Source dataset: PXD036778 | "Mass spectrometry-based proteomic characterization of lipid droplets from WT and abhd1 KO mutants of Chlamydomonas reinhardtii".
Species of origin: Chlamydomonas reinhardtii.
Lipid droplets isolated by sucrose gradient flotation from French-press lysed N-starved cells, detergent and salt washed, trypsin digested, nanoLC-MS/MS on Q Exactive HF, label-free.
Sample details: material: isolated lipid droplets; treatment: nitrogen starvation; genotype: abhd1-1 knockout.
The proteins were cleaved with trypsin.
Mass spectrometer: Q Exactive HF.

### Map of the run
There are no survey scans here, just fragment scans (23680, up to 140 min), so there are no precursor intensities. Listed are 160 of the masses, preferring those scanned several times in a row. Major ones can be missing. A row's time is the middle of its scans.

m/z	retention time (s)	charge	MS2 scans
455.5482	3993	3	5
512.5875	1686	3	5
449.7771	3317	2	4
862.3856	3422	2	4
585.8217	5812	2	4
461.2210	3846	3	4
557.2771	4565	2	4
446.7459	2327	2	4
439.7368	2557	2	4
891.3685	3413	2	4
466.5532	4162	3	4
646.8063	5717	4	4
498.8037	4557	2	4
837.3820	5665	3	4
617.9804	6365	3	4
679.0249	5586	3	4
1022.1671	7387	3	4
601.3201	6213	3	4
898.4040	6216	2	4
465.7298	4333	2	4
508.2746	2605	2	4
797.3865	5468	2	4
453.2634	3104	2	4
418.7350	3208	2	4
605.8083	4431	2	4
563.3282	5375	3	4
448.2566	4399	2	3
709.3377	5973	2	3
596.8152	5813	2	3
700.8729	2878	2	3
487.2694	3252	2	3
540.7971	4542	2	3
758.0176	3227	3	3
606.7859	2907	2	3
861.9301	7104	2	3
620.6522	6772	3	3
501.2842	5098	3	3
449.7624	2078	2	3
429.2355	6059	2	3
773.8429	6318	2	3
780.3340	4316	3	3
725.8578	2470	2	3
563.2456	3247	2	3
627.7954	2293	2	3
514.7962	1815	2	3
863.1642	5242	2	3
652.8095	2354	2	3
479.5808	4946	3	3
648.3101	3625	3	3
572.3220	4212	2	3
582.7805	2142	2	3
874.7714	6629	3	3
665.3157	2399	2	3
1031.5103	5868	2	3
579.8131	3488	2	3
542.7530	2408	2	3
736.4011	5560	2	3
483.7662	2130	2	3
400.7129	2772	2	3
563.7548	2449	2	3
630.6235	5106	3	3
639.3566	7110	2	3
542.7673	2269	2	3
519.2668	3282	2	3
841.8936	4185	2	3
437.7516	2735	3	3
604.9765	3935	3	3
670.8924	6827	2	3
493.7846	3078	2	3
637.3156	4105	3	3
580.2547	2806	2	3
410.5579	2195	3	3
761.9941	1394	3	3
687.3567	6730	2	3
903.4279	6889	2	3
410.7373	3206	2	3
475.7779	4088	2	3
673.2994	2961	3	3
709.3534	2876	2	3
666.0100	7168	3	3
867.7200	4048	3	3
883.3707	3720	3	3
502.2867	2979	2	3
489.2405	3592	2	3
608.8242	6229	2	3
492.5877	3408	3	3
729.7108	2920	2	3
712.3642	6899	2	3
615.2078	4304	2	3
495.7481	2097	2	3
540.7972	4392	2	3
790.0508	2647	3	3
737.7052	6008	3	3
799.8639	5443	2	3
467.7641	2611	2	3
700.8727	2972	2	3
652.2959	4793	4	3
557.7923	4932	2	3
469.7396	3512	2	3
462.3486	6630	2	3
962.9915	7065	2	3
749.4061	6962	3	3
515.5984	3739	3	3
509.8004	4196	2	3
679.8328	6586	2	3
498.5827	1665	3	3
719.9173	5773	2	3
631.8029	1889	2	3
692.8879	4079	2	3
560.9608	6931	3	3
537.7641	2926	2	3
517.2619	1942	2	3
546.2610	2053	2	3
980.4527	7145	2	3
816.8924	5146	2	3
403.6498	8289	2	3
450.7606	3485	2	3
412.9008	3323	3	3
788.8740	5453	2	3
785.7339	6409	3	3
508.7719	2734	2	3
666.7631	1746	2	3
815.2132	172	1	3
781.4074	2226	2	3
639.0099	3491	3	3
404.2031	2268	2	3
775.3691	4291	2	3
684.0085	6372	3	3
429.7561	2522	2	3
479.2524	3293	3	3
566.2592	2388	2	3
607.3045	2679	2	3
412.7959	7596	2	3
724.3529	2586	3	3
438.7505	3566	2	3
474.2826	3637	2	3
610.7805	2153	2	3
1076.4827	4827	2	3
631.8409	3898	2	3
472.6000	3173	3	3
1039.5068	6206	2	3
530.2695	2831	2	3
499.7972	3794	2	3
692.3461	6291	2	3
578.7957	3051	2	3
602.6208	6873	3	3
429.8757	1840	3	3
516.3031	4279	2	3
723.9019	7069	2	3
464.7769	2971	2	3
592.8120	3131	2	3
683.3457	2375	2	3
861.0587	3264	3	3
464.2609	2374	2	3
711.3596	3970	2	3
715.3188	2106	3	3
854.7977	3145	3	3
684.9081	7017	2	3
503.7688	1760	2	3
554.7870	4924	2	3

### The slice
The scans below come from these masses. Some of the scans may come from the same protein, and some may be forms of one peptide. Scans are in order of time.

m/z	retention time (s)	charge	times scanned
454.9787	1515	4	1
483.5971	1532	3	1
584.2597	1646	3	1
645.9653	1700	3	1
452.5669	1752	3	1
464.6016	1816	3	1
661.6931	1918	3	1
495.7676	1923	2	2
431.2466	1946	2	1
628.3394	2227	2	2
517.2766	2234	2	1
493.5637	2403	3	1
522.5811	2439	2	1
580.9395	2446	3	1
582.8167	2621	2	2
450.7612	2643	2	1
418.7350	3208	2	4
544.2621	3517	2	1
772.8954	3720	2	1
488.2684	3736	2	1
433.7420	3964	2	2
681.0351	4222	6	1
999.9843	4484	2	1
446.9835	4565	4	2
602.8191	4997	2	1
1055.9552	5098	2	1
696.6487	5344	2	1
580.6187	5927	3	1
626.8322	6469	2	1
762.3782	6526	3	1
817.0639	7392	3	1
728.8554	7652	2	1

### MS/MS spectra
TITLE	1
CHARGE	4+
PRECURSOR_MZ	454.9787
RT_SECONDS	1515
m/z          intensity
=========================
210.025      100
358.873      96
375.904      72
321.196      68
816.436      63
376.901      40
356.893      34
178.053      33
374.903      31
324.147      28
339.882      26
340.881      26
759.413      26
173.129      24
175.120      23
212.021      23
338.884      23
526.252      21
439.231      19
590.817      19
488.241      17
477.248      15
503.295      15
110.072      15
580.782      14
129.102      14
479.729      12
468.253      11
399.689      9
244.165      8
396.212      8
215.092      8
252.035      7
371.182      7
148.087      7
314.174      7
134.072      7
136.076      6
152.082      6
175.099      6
Shortlist:
1. HWQGQGLGHGQQQTVR 90%
Assigned peaks:
- 816.436: y7
- 324.147: b2
- 759.413: y6
- 175.120: y1
- 590.817: y11++
- 477.248: y8++
- 503.295: y4
- 110.072: imm(H)

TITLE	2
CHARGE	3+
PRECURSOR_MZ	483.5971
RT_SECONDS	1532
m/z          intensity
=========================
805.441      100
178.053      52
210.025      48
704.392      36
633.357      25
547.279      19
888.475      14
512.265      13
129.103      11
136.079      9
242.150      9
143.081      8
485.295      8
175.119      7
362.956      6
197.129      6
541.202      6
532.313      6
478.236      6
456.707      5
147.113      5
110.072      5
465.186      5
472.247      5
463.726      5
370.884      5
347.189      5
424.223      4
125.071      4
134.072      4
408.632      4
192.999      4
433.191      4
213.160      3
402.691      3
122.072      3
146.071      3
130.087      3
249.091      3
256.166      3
Shortlist:
1. AAVLAAM(ox)TATGKAEK 99%
Assigned peaks:
- 805.441: y8
- 704.392: y7
- 633.357: y6
- 888.475: y9-CH4SO
- 512.265: y10++
- 129.103: y1-H2O
- 242.150: b3
- 143.081: b2
- 532.313: y5
- 147.113: y1
- 347.189: y3
- 125.071: b2-H2O
- 213.160: int. VL
- 130.087: y1-NH3
- 249.091: int. M(ox)T
- 256.166: int. LAA

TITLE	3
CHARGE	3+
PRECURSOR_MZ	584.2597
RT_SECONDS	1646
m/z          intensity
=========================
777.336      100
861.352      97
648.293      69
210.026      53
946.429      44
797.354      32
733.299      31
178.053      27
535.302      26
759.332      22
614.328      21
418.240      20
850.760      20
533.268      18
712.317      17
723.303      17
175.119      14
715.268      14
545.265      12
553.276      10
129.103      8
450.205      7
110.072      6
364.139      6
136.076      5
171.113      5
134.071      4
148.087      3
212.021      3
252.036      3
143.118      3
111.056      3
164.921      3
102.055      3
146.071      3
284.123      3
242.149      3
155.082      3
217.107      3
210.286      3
Shortlist:
1. RNM(ox)EEGAGLEDDATAR 90%
Assigned peaks:
- 777.336: y7
- 861.352: b8
- 648.293: y6
- 797.354: b8-CH4SO
- 733.299: b6
- 759.332: y7-H2O
- 418.240: y4
- 533.268: y5
- 175.119: y1
- 171.113: int. GL
- 143.118: int. GL-CO
- 102.055: imm(E)
- 242.149: int. AGL

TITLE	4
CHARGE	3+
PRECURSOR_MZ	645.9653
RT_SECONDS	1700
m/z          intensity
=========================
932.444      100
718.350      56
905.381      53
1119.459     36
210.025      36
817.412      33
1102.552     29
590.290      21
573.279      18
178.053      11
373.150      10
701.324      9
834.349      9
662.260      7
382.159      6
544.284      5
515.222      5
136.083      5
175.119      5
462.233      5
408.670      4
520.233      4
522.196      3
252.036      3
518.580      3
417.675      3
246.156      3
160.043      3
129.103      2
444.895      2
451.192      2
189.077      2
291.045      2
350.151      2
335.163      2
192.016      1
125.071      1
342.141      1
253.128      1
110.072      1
Shortlist:
1. QRDDM(ox)TAAVDVQQSEAR 99%
Assigned peaks:
- 932.444: y8
- 718.350: y6
- 905.381: b8
- 817.412: y7
- 1102.552: y10
- 590.290: y5
- 373.150: b6-H2O++
- 701.324: y6-NH3
- 834.349: b7
- 662.260: b5
- 382.159: b6++
- 515.222: b4
- 175.119: y1
- 462.233: y4
- 408.670: b7-H2O++
- 417.675: b7++
- 246.156: y2

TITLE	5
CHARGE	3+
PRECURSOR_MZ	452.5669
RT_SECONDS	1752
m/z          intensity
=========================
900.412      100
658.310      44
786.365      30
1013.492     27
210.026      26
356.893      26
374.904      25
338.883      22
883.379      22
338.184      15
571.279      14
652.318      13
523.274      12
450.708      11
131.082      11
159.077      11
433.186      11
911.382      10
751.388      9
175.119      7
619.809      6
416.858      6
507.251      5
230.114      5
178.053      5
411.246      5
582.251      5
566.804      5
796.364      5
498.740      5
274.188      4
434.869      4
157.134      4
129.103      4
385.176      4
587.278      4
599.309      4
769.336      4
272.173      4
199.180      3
Shortlist:
1. SAALINQSC(cam)HVR 99%
Assigned peaks:
- 900.412: y7
- 658.310: y5
- 786.365: y6
- 1013.492: y8
- 883.379: y7-NH3
- 571.279: y4
- 450.708: y7++
- 131.082: a2
- 159.077: b2
- 175.119: y1
- 507.251: y8++
- 230.114: b3
- 411.246: y3
- 498.740: y8-NH3++
- 274.188: y2
- 385.176: y6-NH3++
- 599.309: y10++
- 769.336: y6-NH3

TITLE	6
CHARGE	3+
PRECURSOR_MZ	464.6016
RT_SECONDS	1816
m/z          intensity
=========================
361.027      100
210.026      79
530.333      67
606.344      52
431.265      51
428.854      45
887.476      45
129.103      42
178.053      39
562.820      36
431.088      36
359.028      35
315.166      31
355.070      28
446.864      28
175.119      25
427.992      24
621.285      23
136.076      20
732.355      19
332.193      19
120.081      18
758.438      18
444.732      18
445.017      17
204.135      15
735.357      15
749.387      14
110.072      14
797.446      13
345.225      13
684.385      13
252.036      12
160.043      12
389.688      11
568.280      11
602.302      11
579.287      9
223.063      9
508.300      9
Shortlist:
1. KFTKEDIVVQGK 99%
Assigned peaks:
- 530.333: y5
- 431.265: y4
- 887.476: y8
- 129.103: y1-H2O
- 315.166: y3-NH3
- 732.355: b6-NH3
- 332.193: y3
- 120.081: imm(F)
- 758.438: y7
- 204.135: y2
- 749.387: b6
- 508.300: y9++

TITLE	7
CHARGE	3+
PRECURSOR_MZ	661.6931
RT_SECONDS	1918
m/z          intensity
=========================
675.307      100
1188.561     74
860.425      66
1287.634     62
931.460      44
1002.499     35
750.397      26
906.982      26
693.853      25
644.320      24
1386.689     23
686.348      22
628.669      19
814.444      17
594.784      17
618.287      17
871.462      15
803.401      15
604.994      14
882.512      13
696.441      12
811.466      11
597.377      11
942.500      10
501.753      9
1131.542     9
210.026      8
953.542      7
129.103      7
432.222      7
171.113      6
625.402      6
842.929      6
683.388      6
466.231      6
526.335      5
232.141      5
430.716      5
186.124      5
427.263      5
Shortlist:
1. VAAGGKLVVGEAAGKGGEAEGR 99%
Assigned peaks:
- 675.307: y7
- 1188.561: y13
- 860.425: y9
- 1287.634: y14
- 931.460: y10
- 1002.499: y11
- 750.397: y16++
- 906.982: y20++
- 693.853: y15++
- 644.320: y14++
- 1386.689: y15
- 628.669: y21+++
- 814.444: y17++
- 594.784: y13++
- 618.287: y6
- 871.462: y19++
- 803.401: y8
- 604.994: y20+++
- 696.441: b8
- 597.377: b7
- 942.500: y21++
- 501.753: y11++
- 1131.542: y12
- 432.222: y4
- 171.113: b2
- 466.231: y10++
- 232.141: y2
- 430.716: y9++
- 186.124: int. GK

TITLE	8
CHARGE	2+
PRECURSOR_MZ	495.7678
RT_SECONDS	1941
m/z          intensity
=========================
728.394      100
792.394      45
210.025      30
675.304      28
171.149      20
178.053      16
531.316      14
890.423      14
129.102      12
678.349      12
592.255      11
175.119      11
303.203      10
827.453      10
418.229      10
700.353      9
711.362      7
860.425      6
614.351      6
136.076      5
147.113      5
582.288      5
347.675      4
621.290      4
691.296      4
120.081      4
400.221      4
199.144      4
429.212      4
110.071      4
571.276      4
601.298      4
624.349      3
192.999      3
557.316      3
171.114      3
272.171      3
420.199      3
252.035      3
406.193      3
Shortlist:
1. VVNM(ox)LDGVK 99%
Assigned peaks:
- 728.394: y7-CH4SO
- 792.394: y7
- 171.149: a2
- 531.316: y5
- 129.102: y1-H2O
- 678.349: y6
- 303.203: y3
- 418.229: y4
- 614.351: y6-CH4SO
- 147.113: y1
- 400.221: y4-H2O
- 199.144: b2

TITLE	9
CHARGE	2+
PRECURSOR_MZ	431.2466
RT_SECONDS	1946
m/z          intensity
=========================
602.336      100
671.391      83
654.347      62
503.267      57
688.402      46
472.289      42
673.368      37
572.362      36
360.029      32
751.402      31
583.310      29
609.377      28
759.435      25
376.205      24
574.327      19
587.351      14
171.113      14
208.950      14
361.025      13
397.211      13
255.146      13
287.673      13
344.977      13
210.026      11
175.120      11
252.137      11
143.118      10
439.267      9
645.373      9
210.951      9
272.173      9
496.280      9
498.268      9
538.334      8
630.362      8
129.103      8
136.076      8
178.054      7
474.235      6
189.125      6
Shortlist:
1. KAVGM(ox)VAIG 90%
Assigned peaks:
- 602.336: b6
- 503.267: b5
- 673.368: b7
- 609.377: b7-CH4SO
- 171.113: y2-H2O
- 252.137: b5++
- 439.267: b5-CH4SO
- 538.334: b6-CH4SO
- 189.125: y2

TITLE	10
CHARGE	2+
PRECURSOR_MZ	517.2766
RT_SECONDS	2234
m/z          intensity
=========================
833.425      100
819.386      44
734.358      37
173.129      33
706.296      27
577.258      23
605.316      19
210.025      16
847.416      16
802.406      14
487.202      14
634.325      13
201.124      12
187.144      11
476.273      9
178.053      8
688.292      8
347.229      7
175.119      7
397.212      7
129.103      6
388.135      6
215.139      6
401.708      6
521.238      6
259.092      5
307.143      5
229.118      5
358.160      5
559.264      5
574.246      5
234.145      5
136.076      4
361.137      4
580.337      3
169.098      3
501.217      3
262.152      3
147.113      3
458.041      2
Shortlist:
1. TVVEEELSK 99%
Assigned peaks:
- 833.425: y7
- 734.358: y6
- 173.129: a2
- 605.316: y5
- 487.202: int. VEEE
- 201.124: b2
- 476.273: y4
- 347.229: y3
- 129.103: y1-H2O
- 388.135: int. EEE
- 259.092: int. EE
- 229.118: int. VE
- 358.160: int. VEE
- 234.145: y2
- 501.217: int. EEEL
- 147.113: y1

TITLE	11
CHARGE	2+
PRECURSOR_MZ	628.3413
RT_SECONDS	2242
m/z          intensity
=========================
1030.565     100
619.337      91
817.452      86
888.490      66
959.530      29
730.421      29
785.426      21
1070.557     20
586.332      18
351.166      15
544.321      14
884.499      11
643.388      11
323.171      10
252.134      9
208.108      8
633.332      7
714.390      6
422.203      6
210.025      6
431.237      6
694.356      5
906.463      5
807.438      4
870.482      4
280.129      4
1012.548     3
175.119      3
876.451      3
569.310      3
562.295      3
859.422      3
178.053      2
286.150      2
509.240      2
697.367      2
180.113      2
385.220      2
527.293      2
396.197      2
Shortlist:
1. QPAAASSVLQQR 99%
Assigned peaks:
- 1030.565: y10
- 619.337: p-H2O++
- 817.452: y7
- 888.490: y8
- 959.530: y9
- 730.421: y6
- 351.166: b4-NH3
- 544.321: y4
- 643.388: y5
- 208.108: b2-H2O
- 422.203: b5-NH3
- 431.237: y3
- 694.356: b8-H2O
- 807.438: b9-H2O
- 870.482: y8-H2O
- 280.129: b3-NH3
- 1012.548: y10-H2O
- 175.119: y1
- 286.150: y2-NH3
- 509.240: b6-NH3
- 527.293: y4-NH3

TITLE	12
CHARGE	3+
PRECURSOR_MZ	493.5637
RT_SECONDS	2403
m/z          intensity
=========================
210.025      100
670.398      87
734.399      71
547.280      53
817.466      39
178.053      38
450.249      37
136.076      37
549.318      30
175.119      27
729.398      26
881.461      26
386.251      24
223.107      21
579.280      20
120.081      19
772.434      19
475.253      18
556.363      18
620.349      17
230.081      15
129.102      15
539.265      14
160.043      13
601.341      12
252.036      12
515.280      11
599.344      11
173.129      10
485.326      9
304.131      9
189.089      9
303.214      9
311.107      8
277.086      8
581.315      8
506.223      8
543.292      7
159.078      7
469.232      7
Shortlist:
1. ASYM(ox)EFNAVM(ox)KR 99%
Assigned peaks:
- 670.398: y6-CH4SO
- 734.399: y6
- 547.280: y9-CH4SO++
- 817.466: y7-CH4SO
- 450.249: y3
- 136.076: imm(Y)
- 549.318: y4
- 175.119: y1
- 881.461: y7
- 386.251: y3-CH4SO
- 579.280: y9++
- 120.081: imm(F)
- 620.349: y5
- 304.131: b3-H2O
- 303.214: y2
- 159.078: b2

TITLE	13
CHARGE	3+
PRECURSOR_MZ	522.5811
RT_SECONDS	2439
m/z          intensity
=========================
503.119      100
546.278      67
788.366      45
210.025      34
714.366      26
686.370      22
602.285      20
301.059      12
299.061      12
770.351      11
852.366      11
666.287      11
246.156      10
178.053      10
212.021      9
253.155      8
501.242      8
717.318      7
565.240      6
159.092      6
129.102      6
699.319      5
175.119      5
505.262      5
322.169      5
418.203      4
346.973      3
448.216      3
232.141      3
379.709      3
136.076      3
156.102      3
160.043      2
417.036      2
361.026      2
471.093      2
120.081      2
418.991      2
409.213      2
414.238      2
Shortlist:
1. FRGANPAWTM(ox)GDAR 99%
Assigned peaks:
- 546.278: b5
- 788.366: y7-CH4SO
- 714.366: b7
- 686.370: a7
- 602.285: y6-CH4SO
- 852.366: y7
- 666.287: y6
- 246.156: y2
- 501.242: y5-CH4SO
- 565.240: y5
- 159.092: imm(W)
- 175.119: y1
- 322.169: b6++
- 418.203: y4
- 120.081: imm(F)

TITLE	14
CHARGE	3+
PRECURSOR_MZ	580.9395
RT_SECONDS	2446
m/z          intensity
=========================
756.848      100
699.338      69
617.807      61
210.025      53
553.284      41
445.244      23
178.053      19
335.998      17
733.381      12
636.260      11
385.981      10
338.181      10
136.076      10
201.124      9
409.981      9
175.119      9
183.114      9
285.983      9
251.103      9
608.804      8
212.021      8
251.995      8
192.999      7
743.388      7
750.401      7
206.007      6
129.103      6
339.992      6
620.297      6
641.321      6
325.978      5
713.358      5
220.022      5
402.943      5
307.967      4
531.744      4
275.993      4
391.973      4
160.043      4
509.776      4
Shortlist:
1. EVDYESERLTENTR 99%
Assigned peaks:
- 756.848: y12++
- 699.338: y11++
- 617.807: y10++
- 553.284: y9++
- 445.244: y7++
- 733.381: y6
- 636.260: b5
- 136.076: imm(Y)
- 201.124: a2
- 175.119: y1
- 608.804: y10-H2O++
- 620.297: y5
- 509.776: y8++

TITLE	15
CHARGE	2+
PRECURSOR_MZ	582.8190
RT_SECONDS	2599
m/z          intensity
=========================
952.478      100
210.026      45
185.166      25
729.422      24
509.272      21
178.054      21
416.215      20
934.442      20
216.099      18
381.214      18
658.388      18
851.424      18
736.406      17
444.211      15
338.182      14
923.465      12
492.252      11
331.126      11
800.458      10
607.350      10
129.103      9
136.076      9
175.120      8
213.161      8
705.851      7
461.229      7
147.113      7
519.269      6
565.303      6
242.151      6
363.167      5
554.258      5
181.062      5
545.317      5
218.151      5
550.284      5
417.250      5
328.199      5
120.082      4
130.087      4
Shortlist:
1. IVTDNIQYAK 99%
Assigned peaks:
- 952.478: y8
- 185.166: a2
- 509.272: y4
- 381.214: y3
- 851.424: y7
- 736.406: y6
- 444.211: int. TDNI
- 492.252: y4-NH3
- 331.126: int. TDN
- 129.103: y1-H2O
- 136.076: imm(Y)
- 213.161: b2
- 147.113: y1
- 242.151: int. IQ
- 363.167: int. QYA
- 218.151: y2
- 130.087: y1-NH3

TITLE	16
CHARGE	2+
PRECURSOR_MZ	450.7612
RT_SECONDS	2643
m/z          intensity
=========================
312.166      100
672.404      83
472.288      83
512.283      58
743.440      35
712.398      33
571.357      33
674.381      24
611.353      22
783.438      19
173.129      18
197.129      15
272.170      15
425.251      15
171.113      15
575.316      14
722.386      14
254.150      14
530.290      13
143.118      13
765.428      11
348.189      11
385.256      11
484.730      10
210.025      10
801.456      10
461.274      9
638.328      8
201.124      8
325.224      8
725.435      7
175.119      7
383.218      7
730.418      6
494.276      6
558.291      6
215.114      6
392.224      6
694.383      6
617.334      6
Shortlist:
1. VALAELER 85%
Assigned peaks:
- 712.398: y6-H2O
- 783.438: y7-H2O
- 171.113: b2
- 143.118: a2
- 801.456: y7
- 175.119: y1
- 730.418: y6
- 392.224: y7-H2O++
- 617.334: y5

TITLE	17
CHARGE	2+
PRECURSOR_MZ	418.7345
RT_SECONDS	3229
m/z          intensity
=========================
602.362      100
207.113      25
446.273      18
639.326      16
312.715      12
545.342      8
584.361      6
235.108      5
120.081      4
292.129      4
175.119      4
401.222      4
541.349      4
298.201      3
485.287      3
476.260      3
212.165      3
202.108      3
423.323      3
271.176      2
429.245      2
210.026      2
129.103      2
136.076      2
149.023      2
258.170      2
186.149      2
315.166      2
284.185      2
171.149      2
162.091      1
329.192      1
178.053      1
Shortlist:
1. SFGVSAIR 99%
Assigned peaks:
- 602.362: y6
- 207.113: a2
- 446.273: y4
- 545.342: y5
- 235.108: b2
- 120.081: imm(F)
- 292.129: b3
- 175.119: y1
- 271.176: y2-NH3
- 429.245: y4-NH3
- 315.166: int. GVSA

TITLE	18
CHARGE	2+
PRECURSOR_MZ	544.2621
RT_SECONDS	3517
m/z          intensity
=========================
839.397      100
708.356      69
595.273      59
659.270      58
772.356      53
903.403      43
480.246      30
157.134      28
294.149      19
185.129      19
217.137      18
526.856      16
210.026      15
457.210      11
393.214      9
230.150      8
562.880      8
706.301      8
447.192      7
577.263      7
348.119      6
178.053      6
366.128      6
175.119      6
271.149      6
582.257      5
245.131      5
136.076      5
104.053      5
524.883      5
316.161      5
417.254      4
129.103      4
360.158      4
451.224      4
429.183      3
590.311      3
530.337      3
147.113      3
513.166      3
Shortlist:
1. ALMIDSYM(ox)K 99%
Assigned peaks:
- 839.397: y7-CH4SO
- 708.356: y6-CH4SO
- 595.273: y5-CH4SO
- 659.270: y5
- 772.356: y6
- 903.403: y7
- 480.246: y4-CH4SO
- 157.134: a2
- 294.149: y2
- 185.129: b2
- 457.210: y3
- 393.214: y3-CH4SO
- 230.150: y2-CH4SO
- 447.192: int. MIDS
- 348.119: int. DSY-H2O
- 366.128: int. DSY
- 136.076: imm(Y)
- 104.053: imm(M)
- 129.103: y1-H2O
- 360.158: int. MID
- 147.113: y1
- 513.166: int. DSYM(ox)

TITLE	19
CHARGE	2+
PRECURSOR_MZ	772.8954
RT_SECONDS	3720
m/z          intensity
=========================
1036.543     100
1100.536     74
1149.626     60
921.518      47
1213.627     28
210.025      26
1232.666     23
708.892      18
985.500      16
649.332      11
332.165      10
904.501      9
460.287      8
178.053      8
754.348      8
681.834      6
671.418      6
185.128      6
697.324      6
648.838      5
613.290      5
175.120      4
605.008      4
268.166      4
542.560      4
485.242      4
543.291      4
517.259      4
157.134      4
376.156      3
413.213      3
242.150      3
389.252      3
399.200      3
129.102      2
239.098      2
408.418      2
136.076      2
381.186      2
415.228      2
Shortlist:
1. ALM(ox)IDSYM(ox)KATLR 99%
Assigned peaks:
- 1036.543: y9-CH4SO
- 1100.536: y9
- 1149.626: y10-CH4SO
- 921.518: y8-CH4SO
- 1213.627: y10
- 985.500: y8
- 332.165: b3
- 460.287: y4
- 671.418: y6-CH4SO
- 185.128: b2
- 175.120: y1
- 268.166: b3-CH4SO
- 157.134: a2
- 376.156: int. M(ox)ID
- 389.252: y3
- 136.076: imm(Y)

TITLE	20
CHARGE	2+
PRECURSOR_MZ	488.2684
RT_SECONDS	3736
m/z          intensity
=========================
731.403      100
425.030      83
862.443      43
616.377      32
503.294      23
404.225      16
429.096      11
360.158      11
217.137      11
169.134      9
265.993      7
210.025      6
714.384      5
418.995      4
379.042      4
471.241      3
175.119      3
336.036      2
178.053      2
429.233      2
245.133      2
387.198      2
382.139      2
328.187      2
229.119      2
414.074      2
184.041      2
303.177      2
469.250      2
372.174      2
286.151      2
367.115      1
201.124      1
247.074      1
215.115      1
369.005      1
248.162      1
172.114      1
Shortlist:
1. IMDLVTAGR 99%
Assigned peaks:
- 731.403: y7
- 862.443: y8
- 616.377: y6
- 503.294: y5
- 404.225: y4
- 360.158: b3
- 217.137: a2
- 714.384: y7-NH3
- 175.119: y1
- 429.233: int. DLVT
- 245.133: b2
- 387.198: y4-NH3
- 328.187: int. DLV
- 229.119: int. DL
- 303.177: y3
- 286.151: y3-NH3
- 201.124: int. VT
- 247.074: int. MD
- 215.115: y2-NH3

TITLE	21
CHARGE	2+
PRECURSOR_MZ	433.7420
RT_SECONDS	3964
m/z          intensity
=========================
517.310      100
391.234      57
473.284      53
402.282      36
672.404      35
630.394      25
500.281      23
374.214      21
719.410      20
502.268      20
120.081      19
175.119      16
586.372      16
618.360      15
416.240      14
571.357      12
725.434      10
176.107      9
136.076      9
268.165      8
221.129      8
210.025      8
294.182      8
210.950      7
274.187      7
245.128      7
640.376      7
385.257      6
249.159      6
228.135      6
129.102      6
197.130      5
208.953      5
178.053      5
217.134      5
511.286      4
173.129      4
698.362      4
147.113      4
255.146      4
Shortlist:
1. FTVQPFK 99%
Assigned peaks:
- 391.234: y3
- 719.410: y6
- 502.268: y4-NH3
- 120.081: imm(F)
- 618.360: y5
- 221.129: a2
- 294.182: y2
- 129.102: y1-H2O
- 147.113: y1
Likely interfering peptide: DKPVALSIVQAR, 3+, precursor 432.93. Ions: y1 175.119, y3 374.214, y4 473.284, b5 511.286, y5 586.372

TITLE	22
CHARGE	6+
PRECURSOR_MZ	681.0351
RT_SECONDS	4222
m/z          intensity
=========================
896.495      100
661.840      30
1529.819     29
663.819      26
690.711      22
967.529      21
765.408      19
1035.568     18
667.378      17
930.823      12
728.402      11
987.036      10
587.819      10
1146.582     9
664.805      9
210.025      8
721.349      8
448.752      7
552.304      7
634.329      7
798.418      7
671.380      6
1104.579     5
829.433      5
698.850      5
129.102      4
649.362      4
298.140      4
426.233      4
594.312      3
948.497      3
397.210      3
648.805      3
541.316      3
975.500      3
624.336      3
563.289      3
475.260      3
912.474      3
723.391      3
Shortlist: no confident match

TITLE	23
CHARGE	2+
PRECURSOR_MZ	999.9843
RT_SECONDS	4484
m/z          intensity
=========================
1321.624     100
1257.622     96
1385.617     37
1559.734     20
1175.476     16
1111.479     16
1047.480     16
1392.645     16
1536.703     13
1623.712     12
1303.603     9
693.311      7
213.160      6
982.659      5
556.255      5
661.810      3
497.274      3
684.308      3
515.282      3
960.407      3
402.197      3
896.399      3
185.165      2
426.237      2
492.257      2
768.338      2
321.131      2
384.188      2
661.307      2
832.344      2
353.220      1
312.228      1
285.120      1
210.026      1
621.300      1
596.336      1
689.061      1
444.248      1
Shortlist:
1. VLVSGSAPLSQQM(ox)ESFM(ox)R 90%
Assigned peaks:
- 1321.624: y11-CH4SO
- 1385.617: y11
- 1175.476: y9
- 1111.479: y9-CH4SO
- 1536.703: y14-CH4SO
- 693.311: y11++
- 213.160: b2
- 556.255: y4
- 684.308: y11-H2O++
- 185.165: a2
- 492.257: y4-CH4SO
- 768.338: y6-CH4SO
- 312.228: b3
- 621.300: y5-CH4SO
- 596.336: b7-H2O

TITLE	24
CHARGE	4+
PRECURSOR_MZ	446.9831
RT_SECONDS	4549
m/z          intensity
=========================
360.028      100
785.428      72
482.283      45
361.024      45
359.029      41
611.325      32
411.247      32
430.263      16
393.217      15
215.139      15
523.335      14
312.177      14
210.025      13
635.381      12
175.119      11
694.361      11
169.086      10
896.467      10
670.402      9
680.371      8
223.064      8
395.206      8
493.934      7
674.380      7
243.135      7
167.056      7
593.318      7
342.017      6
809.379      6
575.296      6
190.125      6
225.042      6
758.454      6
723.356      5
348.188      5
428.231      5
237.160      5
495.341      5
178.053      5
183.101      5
Shortlist:
1. IEPLRGVFDM(ox)EAVHR 99%
Assigned peaks:
- 482.283: y4
- 611.325: y5
- 411.247: y3
- 215.139: a2
- 523.335: int. PLRGV
- 312.177: y2
- 175.119: y1
- 694.361: y6-CH4SO
- 670.402: int. PLRGVF
- 243.135: b2
- 593.318: y5-H2O

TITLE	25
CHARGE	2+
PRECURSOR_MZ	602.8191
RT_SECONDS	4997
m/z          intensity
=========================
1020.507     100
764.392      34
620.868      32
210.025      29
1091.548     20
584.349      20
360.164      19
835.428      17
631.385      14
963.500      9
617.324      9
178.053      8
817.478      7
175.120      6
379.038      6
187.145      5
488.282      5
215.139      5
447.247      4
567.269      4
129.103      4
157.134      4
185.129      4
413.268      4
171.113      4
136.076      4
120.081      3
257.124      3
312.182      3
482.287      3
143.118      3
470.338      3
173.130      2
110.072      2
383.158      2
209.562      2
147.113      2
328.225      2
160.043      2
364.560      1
Shortlist:
1. LAGGAAFEELAR 99%
Assigned peaks:
- 1020.507: y10
- 764.392: y6
- 1091.548: y11
- 835.428: y7
- 963.500: y9
- 617.324: y5
- 175.120: y1
- 488.282: y4
- 157.134: a2
- 185.129: b2
- 120.081: imm(F)
- 257.124: int. AGGA

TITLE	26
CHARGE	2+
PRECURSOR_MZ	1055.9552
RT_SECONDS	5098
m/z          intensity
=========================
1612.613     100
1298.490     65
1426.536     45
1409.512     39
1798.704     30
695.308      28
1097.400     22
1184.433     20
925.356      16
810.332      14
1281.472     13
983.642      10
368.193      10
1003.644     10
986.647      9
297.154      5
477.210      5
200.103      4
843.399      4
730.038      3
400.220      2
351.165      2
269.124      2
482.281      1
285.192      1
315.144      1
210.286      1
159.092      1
Shortlist:
1. GAAISVWQNSGDDDSNW(diox)TR 85%
Assigned peaks:
- 1612.613: y13
- 1298.490: y11
- 1426.536: y12
- 1409.512: y12-NH3
- 1798.704: y15
- 695.308: y5
- 1097.400: y9
- 1184.433: y10
- 925.356: y7
- 810.332: y6
- 1281.472: y11-NH3
- 477.210: y3-NH3
- 200.103: b3
- 400.220: b5
- 315.144: int. WQ
- 159.092: imm(W)

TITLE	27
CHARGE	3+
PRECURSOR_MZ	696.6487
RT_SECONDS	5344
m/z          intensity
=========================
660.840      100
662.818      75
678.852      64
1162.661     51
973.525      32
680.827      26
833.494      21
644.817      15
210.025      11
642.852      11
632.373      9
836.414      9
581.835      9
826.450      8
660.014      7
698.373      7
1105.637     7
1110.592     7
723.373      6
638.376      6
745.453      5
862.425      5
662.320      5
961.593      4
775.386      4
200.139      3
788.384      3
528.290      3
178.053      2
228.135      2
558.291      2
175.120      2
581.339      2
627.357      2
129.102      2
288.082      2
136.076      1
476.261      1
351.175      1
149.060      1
Shortlist:
1. (ac)-SGDDPETSFHFQAVQQPR 90%
Assigned peaks:
- 973.525: y8
- 836.414: y14++
- 826.450: y7
- 1110.592: y9
- 723.373: y12++
- 528.290: y4
- 175.120: y1
- 627.357: y5

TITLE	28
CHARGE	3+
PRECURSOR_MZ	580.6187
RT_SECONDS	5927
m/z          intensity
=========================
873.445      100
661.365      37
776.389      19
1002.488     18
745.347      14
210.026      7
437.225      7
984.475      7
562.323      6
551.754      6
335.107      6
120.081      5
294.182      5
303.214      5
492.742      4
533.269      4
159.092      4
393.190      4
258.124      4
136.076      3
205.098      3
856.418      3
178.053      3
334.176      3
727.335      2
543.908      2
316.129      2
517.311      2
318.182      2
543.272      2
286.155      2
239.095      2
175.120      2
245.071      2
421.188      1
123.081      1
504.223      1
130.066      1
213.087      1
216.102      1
Shortlist:
1. FGLYAWEPDGSVDRK 99%
Assigned peaks:
- 873.445: y8
- 661.365: y6
- 776.389: y7
- 1002.488: y9
- 437.225: y8++
- 984.475: y9-H2O
- 120.081: imm(F)
- 303.214: y2
- 492.742: y9-H2O++
- 159.092: imm(W)
- 258.124: int. AW
- 136.076: imm(Y)
- 205.098: b2
- 856.418: y8-NH3
- 334.176: int. GLY
- 316.129: int. WE
- 517.311: y4
- 318.182: b3
- 421.188: int. YAW
- 213.087: int. PD

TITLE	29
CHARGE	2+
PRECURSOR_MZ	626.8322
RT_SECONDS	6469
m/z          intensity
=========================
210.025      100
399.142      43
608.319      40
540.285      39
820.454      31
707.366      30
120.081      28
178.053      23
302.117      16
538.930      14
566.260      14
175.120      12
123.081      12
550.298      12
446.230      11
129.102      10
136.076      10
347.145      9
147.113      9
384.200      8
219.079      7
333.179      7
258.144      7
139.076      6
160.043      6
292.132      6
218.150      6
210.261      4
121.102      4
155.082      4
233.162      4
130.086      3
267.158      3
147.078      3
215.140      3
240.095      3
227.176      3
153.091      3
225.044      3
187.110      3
Shortlist:
1. M(ox)ATILGFAVDAK 80%
Assigned peaks:
- 820.454: y8
- 707.366: y7
- 120.081: imm(F)
- 302.117: b3-H2O
- 129.102: y1-H2O
- 147.113: y1
- 219.079: b2
- 333.179: y3
- 292.132: a3
- 218.150: y2
- 155.082: b2-CH4SO
- 130.086: y1-NH3

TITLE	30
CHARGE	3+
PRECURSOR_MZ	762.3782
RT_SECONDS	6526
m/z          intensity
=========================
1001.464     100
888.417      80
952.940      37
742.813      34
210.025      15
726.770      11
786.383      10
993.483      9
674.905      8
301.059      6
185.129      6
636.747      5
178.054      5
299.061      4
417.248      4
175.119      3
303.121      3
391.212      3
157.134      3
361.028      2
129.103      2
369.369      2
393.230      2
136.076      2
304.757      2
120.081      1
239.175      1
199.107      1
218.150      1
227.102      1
Shortlist:
1. IAVPEGFSYELYNRNDIER 90%
Assigned peaks:
- 1001.464: y16++
- 888.417: y14++
- 952.940: y15++
- 786.383: y12++
- 185.129: b2
- 417.248: y3
- 175.119: y1
- 157.134: a2
- 136.076: imm(Y)
- 120.081: imm(F)
- 199.107: int. PE-CO
- 227.102: int. PE

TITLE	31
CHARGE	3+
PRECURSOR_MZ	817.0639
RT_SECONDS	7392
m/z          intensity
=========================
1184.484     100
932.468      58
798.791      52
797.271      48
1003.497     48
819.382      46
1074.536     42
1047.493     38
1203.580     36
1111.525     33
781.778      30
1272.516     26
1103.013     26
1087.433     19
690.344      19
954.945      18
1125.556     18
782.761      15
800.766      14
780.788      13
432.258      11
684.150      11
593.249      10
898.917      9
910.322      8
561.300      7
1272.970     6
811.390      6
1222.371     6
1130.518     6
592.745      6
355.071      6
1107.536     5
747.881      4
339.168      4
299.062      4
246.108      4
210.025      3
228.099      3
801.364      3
Shortlist:
1. QVQGQLGEDLGVEAALEEEGVTR with a sodium ion in place of a proton (+21.982 Da); the site is not settled 90%
Assigned peaks:
- 932.468: y8
- 1003.497: y9
- 819.382: y7
- 1074.536: y10
- 1047.493: y20++
- 1111.525: y21++
- 1103.013: y21-NH3++
- 690.344: y6
- 954.945: y18++
- 1125.556: b11
- 432.258: y4
- 561.300: y5
- 811.390: p-NH3+++
- 1107.536: b11-H2O
- 747.881: y14++
- 339.168: b3-NH3
- 801.364: y7-H2O

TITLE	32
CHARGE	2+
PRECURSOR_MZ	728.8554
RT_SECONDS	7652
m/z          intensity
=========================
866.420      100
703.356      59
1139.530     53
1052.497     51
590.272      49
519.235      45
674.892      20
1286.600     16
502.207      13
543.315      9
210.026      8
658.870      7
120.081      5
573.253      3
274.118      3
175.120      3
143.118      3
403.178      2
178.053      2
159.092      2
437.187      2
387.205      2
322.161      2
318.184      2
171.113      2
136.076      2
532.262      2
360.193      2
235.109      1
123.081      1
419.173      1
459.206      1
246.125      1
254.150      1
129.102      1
Shortlist:
1. GIFSWYLAPSC(cam)R 99%
Assigned peaks:
- 866.420: y7
- 703.356: y6
- 1139.530: y9
- 1052.497: y8
- 590.272: y5
- 519.235: y4
- 1286.600: y10
- 502.207: y4-NH3
- 120.081: imm(F)
- 274.118: int. SW
- 175.120: y1
- 143.118: a2
- 159.092: imm(W)
- 387.205: b4-H2O
- 318.184: b3
- 171.113: b2
- 136.076: imm(Y)
- 235.109: int. FS
- 246.125: int. SW-CO

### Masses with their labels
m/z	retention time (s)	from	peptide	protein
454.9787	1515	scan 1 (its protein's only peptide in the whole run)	HWQGQGLGHGQQQTVR	Uncharacterized protein (A0A2K3DYQ2) (rests on one peptide)
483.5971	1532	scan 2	AAVLAAM(ox)TATGKAEK	Long-chain-fatty-acid--CoA ligase (A8JH58)
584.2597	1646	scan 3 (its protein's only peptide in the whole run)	RNM(ox)EEGAGLEDDATAR	Uncharacterized protein (A0A2K3E7E4) (rests on one peptide)
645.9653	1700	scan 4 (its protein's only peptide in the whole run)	QRDDM(ox)TAAVDVQQSEAR	Clp R domain-containing protein (A0A2K3D7B7) (rests on one peptide)
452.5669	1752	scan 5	SAALINQSC(cam)HVR	Large ribosomal subunit protein uL6 alpha-beta domain-containing protein (A8JDP4)
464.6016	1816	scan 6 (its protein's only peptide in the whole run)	KFTKEDIVVQGK	Uncharacterized protein (A8I5F7) (rests on one peptide)
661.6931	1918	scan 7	VAAGGKLVVGEAAGKGGEAEGR	Glycoside hydrolase (A0A2K3DX29)
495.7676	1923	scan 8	VVNM(ox)LDGVK	Large ribosomal subunit protein uL6 alpha-beta domain-containing protein (A8JDP4)
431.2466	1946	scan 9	KAVGM(ox)VAIG	Glycoside hydrolase (A0A2K3DX29)
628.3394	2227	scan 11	QPAAASSVLQQR	Phospholipid/glycerol acyltransferase domain-containing protein (A0A2K3DBU6)
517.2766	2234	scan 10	TVVEEELSK	14-3-3-like protein (P52908)
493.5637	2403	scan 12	ASYM(ox)EFNAVM(ox)KR	ELMO domain-containing protein (A0A2K3D5R4)
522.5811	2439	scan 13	FRGANPAWTM(ox)GDAR	Phospholipid/glycerol acyltransferase domain-containing protein (A0A2K3DBU6)
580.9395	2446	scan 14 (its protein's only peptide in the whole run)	EVDYESERLTENTR	phosphoenolpyruvate carboxykinase (ATP) (A8J0N7) (rests on one peptide)
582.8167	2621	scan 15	IVTDNIQYAK	Nop domain-containing protein (A0A2K3DAI9)
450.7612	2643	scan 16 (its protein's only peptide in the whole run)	VALAELER	DHC1B (rests on one peptide)
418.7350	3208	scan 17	SFGVSAIR	Glycoside hydrolase (A0A2K3DX29)
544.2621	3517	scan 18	ALMIDSYM(ox)K	Glycoside hydrolase (A0A2K3DX29)
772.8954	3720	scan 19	ALM(ox)IDSYM(ox)KATLR	Glycoside hydrolase (A0A2K3DX29)
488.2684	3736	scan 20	IMDLVTAGR	Glycoside hydrolase (A0A2K3DX29)
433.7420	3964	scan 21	FTVQPFK	Protein ENHANCED DISEASE RESISTANCE 2 C-terminal domain-containing protein (A0A2K3CS36)
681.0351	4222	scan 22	unknown	-
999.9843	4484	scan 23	VLVSGSAPLSQQM(ox)ESFM(ox)R	Long-chain-fatty-acid--CoA ligase (A8JH58)
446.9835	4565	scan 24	IEPLRGVFDM(ox)EAVHR	Glycoside hydrolase (A0A2K3DX29)
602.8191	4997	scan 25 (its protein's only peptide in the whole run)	LAGGAAFEELAR	Peptidyl-prolyl cis-trans isomerase (A0A2K3DL91) (rests on one peptide)
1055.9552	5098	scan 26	GAAISVWQNSGDDDSNW(diox)TR	Glycoside hydrolase (A0A2K3DX29)
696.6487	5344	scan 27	(ac)-SGDDPETSFHFQAVQQPR	Protein ENHANCED DISEASE RESISTANCE 2 C-terminal domain-containing protein (A0A2K3CS36)
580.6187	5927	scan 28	FGLYAWEPDGSVDRK	Glycoside hydrolase (A0A2K3DX29)
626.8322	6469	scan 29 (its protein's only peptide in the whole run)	M(ox)ATILGFAVDAK (uncertain)	Eukaryotic translation initiation factor 3 subunit A (A0A2K3CZ51), if the peptide is right (rests on one peptide)
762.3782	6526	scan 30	IAVPEGFSYELYNRNDIER	EZY11
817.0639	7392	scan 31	QVQGQLGEDLGVEAALEEEGVTR, carrying a sodium ion in place of a proton (+21.982 Da) at an undetermined site	Glycoside hydrolase (A0A2K3DX29)
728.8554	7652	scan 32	GIFSWYLAPSC(cam)R	Glycoside hydrolase (A0A2K3DX29)

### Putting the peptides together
- Scans 2 and 23: 2 peptides of Long-chain-fatty-acid--CoA ligase (CHLRE_03g182050v5, A8JH58). These scans cover residues 382-399 and 587-601 of its 667 residues.
- Scans 5 and 8: 2 peptides of Large ribosomal subunit protein uL6 alpha-beta domain-containing protein (CHLRE_12g494050v5, A8JDP4). These scans cover residues 126-134 and 158-169 of its 191 residues.
- Scans 7, 9, 17, 18, 19, 20, 24, 26, 28, 31 and 32: 11 peptides of Glycoside hydrolase (CHLRE_03g171050v5, A0A2K3DX29). These scans cover residues 26-44, 54-61, 100-114, 199-207, 313-324, 371-383, 413-427 and 455-508 of its 508 residues.
- Scans 11 and 13: 2 peptides of Phospholipid/glycerol acyltransferase domain-containing protein (CHLRE_10g460350v5, A0A2K3DBU6). These scans cover residues 244-255 and 379-392 of its 581 residues.
- Scans 21 and 27: 2 peptides of Protein ENHANCED DISEASE RESISTANCE 2 C-terminal domain-containing protein (CHLRE_17g745697v5, A0A2K3CS36). These scans cover residues 2-19 and 515-521 of its 925 residues.